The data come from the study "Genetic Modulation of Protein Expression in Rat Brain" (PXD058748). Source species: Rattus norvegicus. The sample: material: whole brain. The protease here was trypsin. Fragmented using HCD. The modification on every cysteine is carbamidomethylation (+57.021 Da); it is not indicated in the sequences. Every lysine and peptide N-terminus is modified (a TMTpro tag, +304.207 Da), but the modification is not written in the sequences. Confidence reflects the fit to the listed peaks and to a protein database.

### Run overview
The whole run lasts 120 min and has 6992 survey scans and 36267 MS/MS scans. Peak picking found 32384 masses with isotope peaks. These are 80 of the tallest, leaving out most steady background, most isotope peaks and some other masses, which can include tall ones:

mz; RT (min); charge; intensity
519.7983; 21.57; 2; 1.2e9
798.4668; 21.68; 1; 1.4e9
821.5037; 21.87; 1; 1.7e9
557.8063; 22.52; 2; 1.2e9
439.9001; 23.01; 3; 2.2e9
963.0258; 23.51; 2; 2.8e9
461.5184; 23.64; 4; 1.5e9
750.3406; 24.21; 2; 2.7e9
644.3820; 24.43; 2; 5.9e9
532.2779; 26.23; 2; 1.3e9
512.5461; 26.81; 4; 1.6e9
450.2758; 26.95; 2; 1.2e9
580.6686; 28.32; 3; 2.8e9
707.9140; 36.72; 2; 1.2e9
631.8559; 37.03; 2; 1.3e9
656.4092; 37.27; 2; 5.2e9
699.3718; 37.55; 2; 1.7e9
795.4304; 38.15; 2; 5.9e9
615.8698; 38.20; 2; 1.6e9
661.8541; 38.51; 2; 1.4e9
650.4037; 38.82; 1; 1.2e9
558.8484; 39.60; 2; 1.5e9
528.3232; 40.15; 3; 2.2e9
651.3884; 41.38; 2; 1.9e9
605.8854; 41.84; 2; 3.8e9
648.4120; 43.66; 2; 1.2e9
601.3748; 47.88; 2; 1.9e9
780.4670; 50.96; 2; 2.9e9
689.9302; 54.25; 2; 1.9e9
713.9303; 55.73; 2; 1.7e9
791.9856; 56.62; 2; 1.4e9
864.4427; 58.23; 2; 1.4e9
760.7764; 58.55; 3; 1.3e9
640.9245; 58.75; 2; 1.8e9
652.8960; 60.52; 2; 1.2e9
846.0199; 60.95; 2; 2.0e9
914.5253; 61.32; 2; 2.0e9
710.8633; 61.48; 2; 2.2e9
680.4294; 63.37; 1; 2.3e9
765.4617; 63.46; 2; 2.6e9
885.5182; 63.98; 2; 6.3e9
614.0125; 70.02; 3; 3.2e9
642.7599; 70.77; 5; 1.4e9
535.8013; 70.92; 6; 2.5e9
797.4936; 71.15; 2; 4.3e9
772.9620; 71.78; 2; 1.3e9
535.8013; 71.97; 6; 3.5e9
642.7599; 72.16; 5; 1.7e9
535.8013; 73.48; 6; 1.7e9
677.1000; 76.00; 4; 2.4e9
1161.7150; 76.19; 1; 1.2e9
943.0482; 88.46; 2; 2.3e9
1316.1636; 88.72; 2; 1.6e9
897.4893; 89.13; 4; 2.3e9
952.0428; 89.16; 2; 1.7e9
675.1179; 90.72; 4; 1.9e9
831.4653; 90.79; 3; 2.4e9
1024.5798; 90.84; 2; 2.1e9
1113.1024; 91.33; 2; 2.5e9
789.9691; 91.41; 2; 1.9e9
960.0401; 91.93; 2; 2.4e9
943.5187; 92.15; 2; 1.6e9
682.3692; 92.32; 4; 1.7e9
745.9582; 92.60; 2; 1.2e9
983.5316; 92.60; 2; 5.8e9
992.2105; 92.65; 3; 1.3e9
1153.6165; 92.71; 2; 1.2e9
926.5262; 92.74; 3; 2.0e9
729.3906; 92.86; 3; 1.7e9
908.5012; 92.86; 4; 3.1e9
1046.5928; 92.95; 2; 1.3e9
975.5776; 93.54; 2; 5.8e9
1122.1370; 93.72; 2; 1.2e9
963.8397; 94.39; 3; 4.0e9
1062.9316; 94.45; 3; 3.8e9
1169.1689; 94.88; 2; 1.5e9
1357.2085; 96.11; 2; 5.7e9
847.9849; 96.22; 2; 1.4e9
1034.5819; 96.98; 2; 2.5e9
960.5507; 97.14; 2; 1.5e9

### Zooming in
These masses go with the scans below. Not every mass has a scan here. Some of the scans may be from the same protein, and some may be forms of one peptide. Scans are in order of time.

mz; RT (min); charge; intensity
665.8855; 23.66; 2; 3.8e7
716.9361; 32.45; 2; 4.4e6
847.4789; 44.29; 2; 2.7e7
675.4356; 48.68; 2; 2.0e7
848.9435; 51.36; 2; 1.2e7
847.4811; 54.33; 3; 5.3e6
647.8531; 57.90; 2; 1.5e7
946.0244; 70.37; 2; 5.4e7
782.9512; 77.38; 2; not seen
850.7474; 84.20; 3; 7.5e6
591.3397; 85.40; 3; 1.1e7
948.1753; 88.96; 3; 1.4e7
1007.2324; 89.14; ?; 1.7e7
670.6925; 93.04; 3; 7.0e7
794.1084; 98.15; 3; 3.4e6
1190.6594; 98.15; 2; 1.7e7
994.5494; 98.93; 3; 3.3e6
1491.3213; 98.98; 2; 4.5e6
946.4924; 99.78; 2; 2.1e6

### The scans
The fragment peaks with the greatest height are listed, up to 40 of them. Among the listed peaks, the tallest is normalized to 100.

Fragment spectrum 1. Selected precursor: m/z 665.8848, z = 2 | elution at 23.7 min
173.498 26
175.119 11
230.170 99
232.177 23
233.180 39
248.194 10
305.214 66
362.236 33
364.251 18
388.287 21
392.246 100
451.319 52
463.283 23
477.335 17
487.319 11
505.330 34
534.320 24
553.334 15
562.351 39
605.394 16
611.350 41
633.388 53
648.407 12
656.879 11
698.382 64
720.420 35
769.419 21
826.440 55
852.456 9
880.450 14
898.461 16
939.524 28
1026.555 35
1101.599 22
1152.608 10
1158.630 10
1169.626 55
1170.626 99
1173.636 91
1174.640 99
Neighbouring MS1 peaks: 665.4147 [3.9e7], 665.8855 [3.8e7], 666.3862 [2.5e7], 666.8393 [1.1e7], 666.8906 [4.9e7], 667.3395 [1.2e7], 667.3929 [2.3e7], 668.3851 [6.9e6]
Fragment annotation:
392.246 b1
305.214 whole tag
698.382 y3
826.440 y5
633.388 b4
451.319 y1
611.350 y2
562.351 b3
720.420 b5
505.330 b2
939.524 y6
769.419 y4
364.251 a1
477.335 a2
605.394 a4
880.450 b6
487.319 b2-H2O
656.879 p-H2O(2+)
852.456 a6
Ranked matches:
#1 SLGASCK 99%
Protein: SPARC/osteonectin, cwcv and kazal like domains proteoglycan 2 (Spock2, A0ABK0M3A9)

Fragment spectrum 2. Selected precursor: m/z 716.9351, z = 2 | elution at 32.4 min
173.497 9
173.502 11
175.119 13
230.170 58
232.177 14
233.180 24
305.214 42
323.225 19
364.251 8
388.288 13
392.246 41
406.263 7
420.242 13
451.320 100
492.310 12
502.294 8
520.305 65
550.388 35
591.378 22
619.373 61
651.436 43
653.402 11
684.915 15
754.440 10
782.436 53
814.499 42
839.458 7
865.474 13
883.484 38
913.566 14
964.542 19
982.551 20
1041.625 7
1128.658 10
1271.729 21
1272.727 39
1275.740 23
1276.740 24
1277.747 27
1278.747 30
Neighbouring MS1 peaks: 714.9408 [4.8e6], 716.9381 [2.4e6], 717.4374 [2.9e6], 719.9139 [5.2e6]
Fragment annotation:
451.320 y1
520.305 b2
619.373 b3
782.436 b4
651.436 y3
305.214 whole tag
814.499 y4
392.246 b1
883.484 b5
550.388 y2
591.378 a3
982.551 b6
964.542 b6-H2O
913.566 y5
865.474 b5-H2O
492.310 a2
754.440 a4
502.294 b2-H2O
364.251 a1
1041.625 y6
Ranked matches:
#1 SQVYTVK 99%
Protein: Delta(14)-sterol reductase LBR (AABR07021955.1, A0A0G2JU83)

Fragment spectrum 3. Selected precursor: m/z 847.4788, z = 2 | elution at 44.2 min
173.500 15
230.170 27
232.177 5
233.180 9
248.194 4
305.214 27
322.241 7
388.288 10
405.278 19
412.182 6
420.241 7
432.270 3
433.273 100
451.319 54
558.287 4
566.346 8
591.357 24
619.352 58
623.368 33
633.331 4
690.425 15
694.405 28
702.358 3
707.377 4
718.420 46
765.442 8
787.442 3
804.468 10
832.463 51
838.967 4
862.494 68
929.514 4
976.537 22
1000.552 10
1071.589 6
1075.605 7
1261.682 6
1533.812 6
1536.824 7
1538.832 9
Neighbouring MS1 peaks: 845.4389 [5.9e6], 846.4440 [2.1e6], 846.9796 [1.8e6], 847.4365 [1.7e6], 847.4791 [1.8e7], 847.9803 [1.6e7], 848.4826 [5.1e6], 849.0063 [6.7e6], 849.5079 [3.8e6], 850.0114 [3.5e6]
Fragment annotation:
433.273 b1
862.494 y6
619.352 b2
451.319 y1
832.463 b4
718.420 b3
623.368 y3
694.405 y4
305.214 whole tag
591.357 a2
976.537 y7
405.278 a1
690.425 a3
1000.552 b6
804.468 a4
566.346 y2
765.442 y5
1075.605 y8
1071.589 b7
1261.682 y9
412.182 internal PAAGD
838.967 p-NH3(2+)
929.514 b5
Ranked matches:
#1 QWVNPAAGDK 99%
Protein: Haptoglobin (Hp, P06866)

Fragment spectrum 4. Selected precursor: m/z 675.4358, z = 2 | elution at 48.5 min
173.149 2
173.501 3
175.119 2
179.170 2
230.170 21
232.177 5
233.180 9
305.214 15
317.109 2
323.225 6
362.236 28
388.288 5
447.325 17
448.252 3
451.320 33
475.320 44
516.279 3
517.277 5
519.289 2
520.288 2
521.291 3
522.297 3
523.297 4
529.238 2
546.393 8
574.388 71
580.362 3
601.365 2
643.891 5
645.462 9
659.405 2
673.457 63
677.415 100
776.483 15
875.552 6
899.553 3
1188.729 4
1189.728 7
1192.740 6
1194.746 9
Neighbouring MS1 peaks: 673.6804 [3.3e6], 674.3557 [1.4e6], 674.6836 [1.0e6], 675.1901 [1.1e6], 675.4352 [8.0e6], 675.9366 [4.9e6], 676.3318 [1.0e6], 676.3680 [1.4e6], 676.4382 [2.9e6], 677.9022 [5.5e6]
Fragment annotation:
677.415 y3
574.388 b3
673.457 b4
475.320 b2
451.320 y1
362.236 b1
447.325 a2
776.483 y4
305.214 whole tag
645.462 a4
546.393 a3
875.552 y5
580.362 y2
899.553 b6
659.405 y3-H2O
Ranked matches:
#1 GIVVPEK 99%
Protein: Serine--tRNA ligase, cytoplasmic (Sars1, Q6P799)

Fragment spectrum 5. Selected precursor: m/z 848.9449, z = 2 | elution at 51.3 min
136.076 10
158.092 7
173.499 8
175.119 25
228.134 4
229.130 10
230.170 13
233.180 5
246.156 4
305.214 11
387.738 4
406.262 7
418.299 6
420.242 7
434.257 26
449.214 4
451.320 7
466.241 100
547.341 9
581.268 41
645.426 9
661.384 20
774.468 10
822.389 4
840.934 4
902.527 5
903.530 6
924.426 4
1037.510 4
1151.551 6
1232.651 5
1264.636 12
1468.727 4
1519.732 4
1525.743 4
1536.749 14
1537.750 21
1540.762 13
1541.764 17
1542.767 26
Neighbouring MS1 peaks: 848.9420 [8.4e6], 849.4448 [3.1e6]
Fragment annotation:
466.241 y4
581.268 y5
434.257 b1
175.119 y1
661.384 b3
305.214 whole tag
229.130 y2-NH3
774.468 b4
136.076 Y immonium
547.341 b2
158.092 y1-NH3
406.262 a1
903.530 b5 iso1
902.527 b5
228.134 internal LN
246.156 y2
449.214 y4-NH3
Ranked matches:
#1 ELNIQVDDGYAR 99%
Protein: 1-phosphatidylinositol 4,5-bisphosphate phosphodiesterase delta-1 (Plcd1, P10688)

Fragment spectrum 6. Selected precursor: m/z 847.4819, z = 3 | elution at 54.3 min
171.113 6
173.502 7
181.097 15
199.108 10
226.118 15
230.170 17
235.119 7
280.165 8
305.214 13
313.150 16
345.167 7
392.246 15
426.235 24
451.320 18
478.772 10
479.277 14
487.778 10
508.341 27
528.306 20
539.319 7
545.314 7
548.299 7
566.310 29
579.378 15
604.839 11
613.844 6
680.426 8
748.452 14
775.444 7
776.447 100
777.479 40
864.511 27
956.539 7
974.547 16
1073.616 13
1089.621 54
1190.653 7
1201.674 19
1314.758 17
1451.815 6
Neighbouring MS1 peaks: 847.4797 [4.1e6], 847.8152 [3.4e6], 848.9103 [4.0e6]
Fragment annotation:
776.447 b5
1089.621 y8
777.479 y5
566.310 b3
864.511 y6
508.341 y2
426.235 internal PTVQ
1201.674 b9
451.320 y1
1314.758 b10
974.547 b7
313.150 internal PQS
392.246 b1
579.378 y3
181.097 internal PT-H2O
226.118 internal PQ
479.277 b2
748.452 a5
1073.616 b8
305.214 whole tag
604.839 y9-H2O(2+)
487.778 y7-H2O(2+)
199.108 internal PT
680.426 y4
235.119 internal HP
548.299 b3-H2O
545.314 y8(2+)
956.539 b7-H2O
539.319 internal PTVQL
613.844 y9(2+)
1451.815 b11
171.113 internal PT-CO
Ranked matches:
#1 SSSPLPTVQLHPQSPTAGK 99%
Protein: Protocadherin 7 (Pcdh7, A0A8I6AB03)

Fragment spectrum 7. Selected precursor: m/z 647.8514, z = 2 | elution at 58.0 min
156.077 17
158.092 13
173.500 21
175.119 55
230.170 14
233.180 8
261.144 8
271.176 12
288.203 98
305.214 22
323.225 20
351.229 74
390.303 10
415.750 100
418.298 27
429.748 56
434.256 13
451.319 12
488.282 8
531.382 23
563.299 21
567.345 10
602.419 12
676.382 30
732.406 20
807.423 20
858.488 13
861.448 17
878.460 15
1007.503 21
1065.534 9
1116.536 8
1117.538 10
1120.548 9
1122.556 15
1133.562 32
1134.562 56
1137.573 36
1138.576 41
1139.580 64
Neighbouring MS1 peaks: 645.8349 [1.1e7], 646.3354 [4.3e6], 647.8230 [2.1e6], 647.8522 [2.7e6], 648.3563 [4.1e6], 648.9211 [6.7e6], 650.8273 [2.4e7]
Fragment annotation:
288.203 y2
175.119 y1
676.382 b3
305.214 whole tag
1007.503 b6
563.299 b2
807.423 b4
732.406 y6
861.448 y7
878.460 b5
434.256 b1
158.092 y1-NH3
271.176 y2-NH3
488.282 y4
Ranked matches:
#1 EELMAELR 99%
Protein: Lys-63-specific deubiquitinase BRCC36 (Brcc3, B2RYM5)

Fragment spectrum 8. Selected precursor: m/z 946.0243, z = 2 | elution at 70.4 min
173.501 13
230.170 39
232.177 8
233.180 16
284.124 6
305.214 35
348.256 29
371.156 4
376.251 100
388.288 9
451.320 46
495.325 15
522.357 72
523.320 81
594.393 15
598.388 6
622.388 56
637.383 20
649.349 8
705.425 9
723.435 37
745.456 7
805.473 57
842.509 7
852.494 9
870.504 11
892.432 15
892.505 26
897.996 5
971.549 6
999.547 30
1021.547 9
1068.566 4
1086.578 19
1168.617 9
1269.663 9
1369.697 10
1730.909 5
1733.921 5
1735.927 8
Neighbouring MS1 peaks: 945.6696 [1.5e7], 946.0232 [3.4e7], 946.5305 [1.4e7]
Fragment annotation:
522.357 y2
805.473 b5
451.320 y1
305.214 whole tag
999.547 y6
892.505 b6
637.383 y3
1086.578 y7
1369.697 b10
1068.566 y7-H2O
Ranked matches:
#1 RSVSASYQADAK 90%
Protein: Delta(14)-sterol reductase LBR (AABR07021955.1, A0A0G2JU83)

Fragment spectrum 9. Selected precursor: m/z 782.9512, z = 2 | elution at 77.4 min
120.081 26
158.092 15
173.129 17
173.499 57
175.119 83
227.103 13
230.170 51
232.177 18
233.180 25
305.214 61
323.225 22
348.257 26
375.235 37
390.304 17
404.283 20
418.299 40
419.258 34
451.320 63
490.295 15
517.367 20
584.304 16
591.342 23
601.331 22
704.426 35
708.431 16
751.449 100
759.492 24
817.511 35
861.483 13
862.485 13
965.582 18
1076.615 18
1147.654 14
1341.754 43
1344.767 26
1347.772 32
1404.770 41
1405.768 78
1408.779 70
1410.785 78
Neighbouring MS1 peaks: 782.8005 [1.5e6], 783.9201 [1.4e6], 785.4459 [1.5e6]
Fragment annotation:
175.119 y1
305.214 whole tag
375.235 y3
704.426 b4
817.511 b5
419.258 b1
120.081 F immonium
591.342 b3
601.331 y5
584.304 y5-NH3
158.092 y1-NH3
490.295 b2
862.485 y7 iso1
861.483 y7
Ranked matches:
#1 NATLLFPESIR 99%
Protein: TBC1 domain family member 9B (Tbc1d9b, F1LRL4)

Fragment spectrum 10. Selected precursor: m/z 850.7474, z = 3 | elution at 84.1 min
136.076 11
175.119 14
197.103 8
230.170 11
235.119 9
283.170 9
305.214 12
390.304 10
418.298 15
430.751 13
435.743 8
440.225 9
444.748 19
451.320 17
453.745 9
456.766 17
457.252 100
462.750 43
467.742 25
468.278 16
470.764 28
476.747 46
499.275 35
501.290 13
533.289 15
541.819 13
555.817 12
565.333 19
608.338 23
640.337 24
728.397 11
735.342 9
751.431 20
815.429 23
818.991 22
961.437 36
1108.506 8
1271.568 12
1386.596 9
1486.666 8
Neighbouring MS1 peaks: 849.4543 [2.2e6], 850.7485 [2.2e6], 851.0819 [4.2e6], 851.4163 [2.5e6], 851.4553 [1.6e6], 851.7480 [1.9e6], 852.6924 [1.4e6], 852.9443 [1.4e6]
Fragment annotation:
457.252 y4
476.747 b5(2+)
961.437 y8
467.742 b5-H2O(2+)
640.337 b8(2+)
815.429 b4
751.431 b4-CH4SO
565.333 b2
418.298 b1
533.289 b6(2+)
175.119 y1
305.214 whole tag
1271.568 y10
728.397 b3
136.076 Y immonium
390.304 a1
1386.596 y11
440.225 y4-NH3
735.342 y6
1108.506 y9
Ranked matches:
#1 IM[Oxidation]YSHLVDYFPEYDGPQR 99%
Protein: Guanine nucleotide-binding protein G(q) subunit alpha (Gnaq, P82471)

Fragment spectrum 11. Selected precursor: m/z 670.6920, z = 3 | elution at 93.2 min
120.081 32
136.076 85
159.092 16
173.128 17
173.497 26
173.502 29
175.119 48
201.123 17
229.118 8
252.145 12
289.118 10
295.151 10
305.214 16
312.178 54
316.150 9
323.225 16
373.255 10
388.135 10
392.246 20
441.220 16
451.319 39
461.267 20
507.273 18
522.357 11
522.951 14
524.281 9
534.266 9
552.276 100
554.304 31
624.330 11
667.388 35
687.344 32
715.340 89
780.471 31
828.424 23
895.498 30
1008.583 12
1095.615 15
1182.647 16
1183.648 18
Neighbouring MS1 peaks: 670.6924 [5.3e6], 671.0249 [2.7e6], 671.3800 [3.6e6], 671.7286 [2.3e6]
Fragment annotation:
552.276 b2
715.340 b3
136.076 Y immonium
312.178 y2
175.119 y1
667.388 y5
687.344 a3
780.471 y6
554.304 y4
895.498 y7
828.424 b4
392.246 b1
1183.648 y10 iso1
201.123 internal LS
173.128 internal LS-CO
305.214 whole tag
441.220 y3
1182.647 y10
1095.615 y9
1008.583 y8
295.151 y2-NH3
524.281 a2
316.150 internal SLD
534.266 b2-H2O
229.118 internal LD
Ranked matches:
#1 SCYLSSLDLLLEHR 99%
Protein: ADP-ribose glycohydrolase MACROD1 (Macrod1, Q8K4G6)

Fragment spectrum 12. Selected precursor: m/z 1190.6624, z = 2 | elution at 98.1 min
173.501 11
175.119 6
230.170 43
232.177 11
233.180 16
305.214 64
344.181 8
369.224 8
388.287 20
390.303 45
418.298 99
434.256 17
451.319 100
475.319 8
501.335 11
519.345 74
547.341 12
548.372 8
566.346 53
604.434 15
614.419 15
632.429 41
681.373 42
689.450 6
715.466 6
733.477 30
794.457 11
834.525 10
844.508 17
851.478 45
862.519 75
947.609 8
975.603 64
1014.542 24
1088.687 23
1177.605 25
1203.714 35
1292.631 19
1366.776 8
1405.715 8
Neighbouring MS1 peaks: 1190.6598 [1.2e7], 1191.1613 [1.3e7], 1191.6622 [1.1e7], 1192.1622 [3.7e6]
Fragment annotation:
451.319 y1
418.298 b1
862.519 b5
519.345 b2
305.214 whole tag
975.603 b6
566.346 y2
851.478 y5
390.303 a1
681.373 y3
632.429 b3
1203.714 b8
733.477 b4
1177.605 y7
1014.542 y6
1088.687 b7
1292.631 y8
844.508 b5-H2O
614.419 b3-H2O
604.434 a3
501.335 b2-H2O
794.457 y4
834.525 a5
1405.715 y9
344.181 internal LTE
1366.776 b9
947.609 a6
715.466 b4-H2O
Ranked matches:
#1 LTLTELIDYYGIDDK 99%
Protein: Swi5-dependent recombination DNA repair protein 1 homolog (Sfr1, Q6TXG9)

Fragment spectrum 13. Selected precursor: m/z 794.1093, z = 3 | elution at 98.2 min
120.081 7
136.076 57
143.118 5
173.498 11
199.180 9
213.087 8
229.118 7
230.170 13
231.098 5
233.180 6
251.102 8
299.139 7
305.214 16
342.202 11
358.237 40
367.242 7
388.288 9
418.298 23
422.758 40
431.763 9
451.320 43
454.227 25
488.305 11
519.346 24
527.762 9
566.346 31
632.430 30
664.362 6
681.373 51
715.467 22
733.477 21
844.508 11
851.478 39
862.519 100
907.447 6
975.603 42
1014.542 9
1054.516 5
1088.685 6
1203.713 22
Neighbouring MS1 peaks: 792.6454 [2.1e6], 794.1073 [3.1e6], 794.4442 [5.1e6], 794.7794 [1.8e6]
The same neutral mass as scan 12, in a different charge state and at about the same time. Shared peaks include scan 12's b6, b7, b8, y1, y2, y3, y5 and y6.
Fragment annotation:
862.519 b5
136.076 Y immonium
681.373 y3
451.320 y1
975.603 b6
851.478 y5
566.346 y2
632.430 b3
519.346 b2
418.298 b1
715.467 b4-H2O
1203.713 b8
733.477 b4
305.214 whole tag
844.508 b5-H2O
342.202 internal LID
1014.542 y6
213.087 internal TE-H2O
229.118 internal ID
1088.685 b7
231.098 internal TE
Ranked matches:
#1 LTLTELIDYYGIDDK 99%
Protein: Swi5-dependent recombination DNA repair protein 1 homolog (Sfr1, Q6TXG9)

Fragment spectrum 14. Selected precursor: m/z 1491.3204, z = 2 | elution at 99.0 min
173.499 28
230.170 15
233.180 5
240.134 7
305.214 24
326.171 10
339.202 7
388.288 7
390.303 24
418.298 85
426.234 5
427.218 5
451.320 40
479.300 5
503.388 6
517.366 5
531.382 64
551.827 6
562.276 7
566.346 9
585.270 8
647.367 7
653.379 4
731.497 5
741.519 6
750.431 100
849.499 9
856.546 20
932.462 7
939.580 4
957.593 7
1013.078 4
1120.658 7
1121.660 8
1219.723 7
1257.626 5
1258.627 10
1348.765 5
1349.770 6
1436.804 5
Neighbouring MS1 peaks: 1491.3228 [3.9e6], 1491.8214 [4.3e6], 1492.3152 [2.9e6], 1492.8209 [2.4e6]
Fragment annotation:
750.431 y4
418.298 b1
531.382 b2
451.320 y1
390.303 a1
305.214 whole tag
856.546 b5
326.171 internal PLD
849.499 y5
566.346 y2
1121.660 b7 iso1
585.270 internal PAAVMD
957.593 b6
240.134 internal PAA
1219.723 b8
1120.658 b7
339.202 internal PAAV
741.519 b4
1349.770 b9 iso1
503.388 a2
1348.765 b9
427.218 internal PLDT
653.379 y3
939.580 b6-H2O
Ranked matches:
#1 LLPLDTYVESPAAVMDLVPSDK 99%
Protein: Fucose mutarotase (RGD1311186_predicted, A6HXF9)

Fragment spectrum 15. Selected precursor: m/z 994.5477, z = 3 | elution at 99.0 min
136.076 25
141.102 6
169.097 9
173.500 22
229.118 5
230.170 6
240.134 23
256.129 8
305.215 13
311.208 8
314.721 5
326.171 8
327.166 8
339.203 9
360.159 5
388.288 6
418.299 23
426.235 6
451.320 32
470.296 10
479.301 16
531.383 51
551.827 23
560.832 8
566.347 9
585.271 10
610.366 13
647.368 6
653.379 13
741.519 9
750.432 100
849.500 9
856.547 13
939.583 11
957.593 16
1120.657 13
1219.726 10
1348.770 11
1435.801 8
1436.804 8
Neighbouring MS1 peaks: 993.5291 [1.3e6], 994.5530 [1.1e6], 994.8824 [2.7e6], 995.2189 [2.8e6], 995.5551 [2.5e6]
Same neutral mass as scan 14, in a different charge state and at about the same time. Shared peaks include that scan's b7, b8, b9, y1, y2, y3, y4 and y5.
Fragment annotation:
750.432 y4
531.383 b2
451.320 y1
136.076 Y immonium
418.299 b1
240.134 internal PAA
957.593 b6
1120.657 b7
305.215 whole tag
653.379 y3
856.547 b5
1348.770 b9
939.583 b6-H2O
1219.726 b8
585.271 internal PAAVMD
169.097 internal PA
849.500 y5
339.203 internal PAAV
741.519 b4
566.347 y2
1436.804 b10 iso1
256.129 internal SPA
1435.801 b10
326.171 internal PLD
327.166 internal SPAA
141.102 internal PA-CO
229.118 internal LD
360.159 internal MDL
Ranked matches:
#1 LLPLDTYVESPAAVMDLVPSDK 99%
Protein: Fucose mutarotase (RGD1311186_predicted, A6HXF9)

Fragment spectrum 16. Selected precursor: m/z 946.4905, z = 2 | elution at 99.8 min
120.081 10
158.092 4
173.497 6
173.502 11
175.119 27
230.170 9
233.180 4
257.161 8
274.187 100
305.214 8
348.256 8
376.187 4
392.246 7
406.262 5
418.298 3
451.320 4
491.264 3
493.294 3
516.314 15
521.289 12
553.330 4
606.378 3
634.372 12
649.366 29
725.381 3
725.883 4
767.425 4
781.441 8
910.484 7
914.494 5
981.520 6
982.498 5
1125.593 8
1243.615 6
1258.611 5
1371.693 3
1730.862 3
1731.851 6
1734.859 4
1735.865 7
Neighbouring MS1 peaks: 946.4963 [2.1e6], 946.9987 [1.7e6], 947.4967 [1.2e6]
Fragment annotation:
274.187 y2
649.366 y5
175.119 y1
521.289 b2
634.372 b3
120.081 F immonium
257.161 y2-NH3
781.441 b4
305.214 whole tag
910.484 b5
392.246 b1
1243.615 b8
981.520 b6
982.498 y8
1258.611 y10
158.092 y1-NH3
376.187 internal FDL
1371.693 y11
493.294 a2
606.378 a3
Ranked matches:
#1 SELFEAFDLFDVR 99%
Protein: Vav guanine nucleotide exchange factor 3 (Vav3, F1LWB1)

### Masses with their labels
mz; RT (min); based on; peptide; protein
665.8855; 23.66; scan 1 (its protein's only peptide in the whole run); SLGASCK; Spock2 (rests on one peptide)
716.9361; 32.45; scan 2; SQVYTVK; Delta(14)-sterol reductase LBR (A0A0G2JU83)
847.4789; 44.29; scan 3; QWVNPAAGDK; Hp
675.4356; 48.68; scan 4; GIVVPEK; Sars1
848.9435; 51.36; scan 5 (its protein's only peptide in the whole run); ELNIQVDDGYAR; Plcd1 (rests on one peptide)
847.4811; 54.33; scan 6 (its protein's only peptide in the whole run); SSSPLPTVQLHPQSPTAGK; Pcdh7 (rests on one peptide)
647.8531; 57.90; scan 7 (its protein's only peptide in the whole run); EELMAELR; Brcc3 (rests on one peptide)
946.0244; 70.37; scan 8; RSVSASYQADAK; Delta(14)-sterol reductase LBR (A0A0G2JU83)
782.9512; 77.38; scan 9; NATLLFPESIR; Tbc1d9b
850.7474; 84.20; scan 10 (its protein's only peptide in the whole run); IM[Oxidation]YSHLVDYFPEYDGPQR; Gnaq (rests on one peptide)
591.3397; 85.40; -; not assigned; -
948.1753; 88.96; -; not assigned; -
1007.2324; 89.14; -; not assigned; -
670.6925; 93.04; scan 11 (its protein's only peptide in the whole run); SCYLSSLDLLLEHR; Macrod1 (rests on one peptide)
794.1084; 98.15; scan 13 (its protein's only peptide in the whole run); LTLTELIDYYGIDDK; Sfr1 (rests on one peptide)
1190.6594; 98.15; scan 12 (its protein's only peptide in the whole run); LTLTELIDYYGIDDK; Sfr1 (rests on one peptide)
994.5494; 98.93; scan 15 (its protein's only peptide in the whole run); LLPLDTYVESPAAVMDLVPSDK; Fucose mutarotase (A6HXF9) (rests on one peptide)
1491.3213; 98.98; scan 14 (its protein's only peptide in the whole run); LLPLDTYVESPAAVMDLVPSDK; Fucose mutarotase (A6HXF9) (rests on one peptide)
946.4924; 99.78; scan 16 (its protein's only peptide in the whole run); SELFEAFDLFDVR; Vav3 (rests on one peptide)

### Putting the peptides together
- Scans 2 and 8: 2 peptides of Delta(14)-sterol reductase LBR (AABR07021955.1, A0A0G2JU83). These scans cover residues 34-40 and 98-109 of its 595 residues.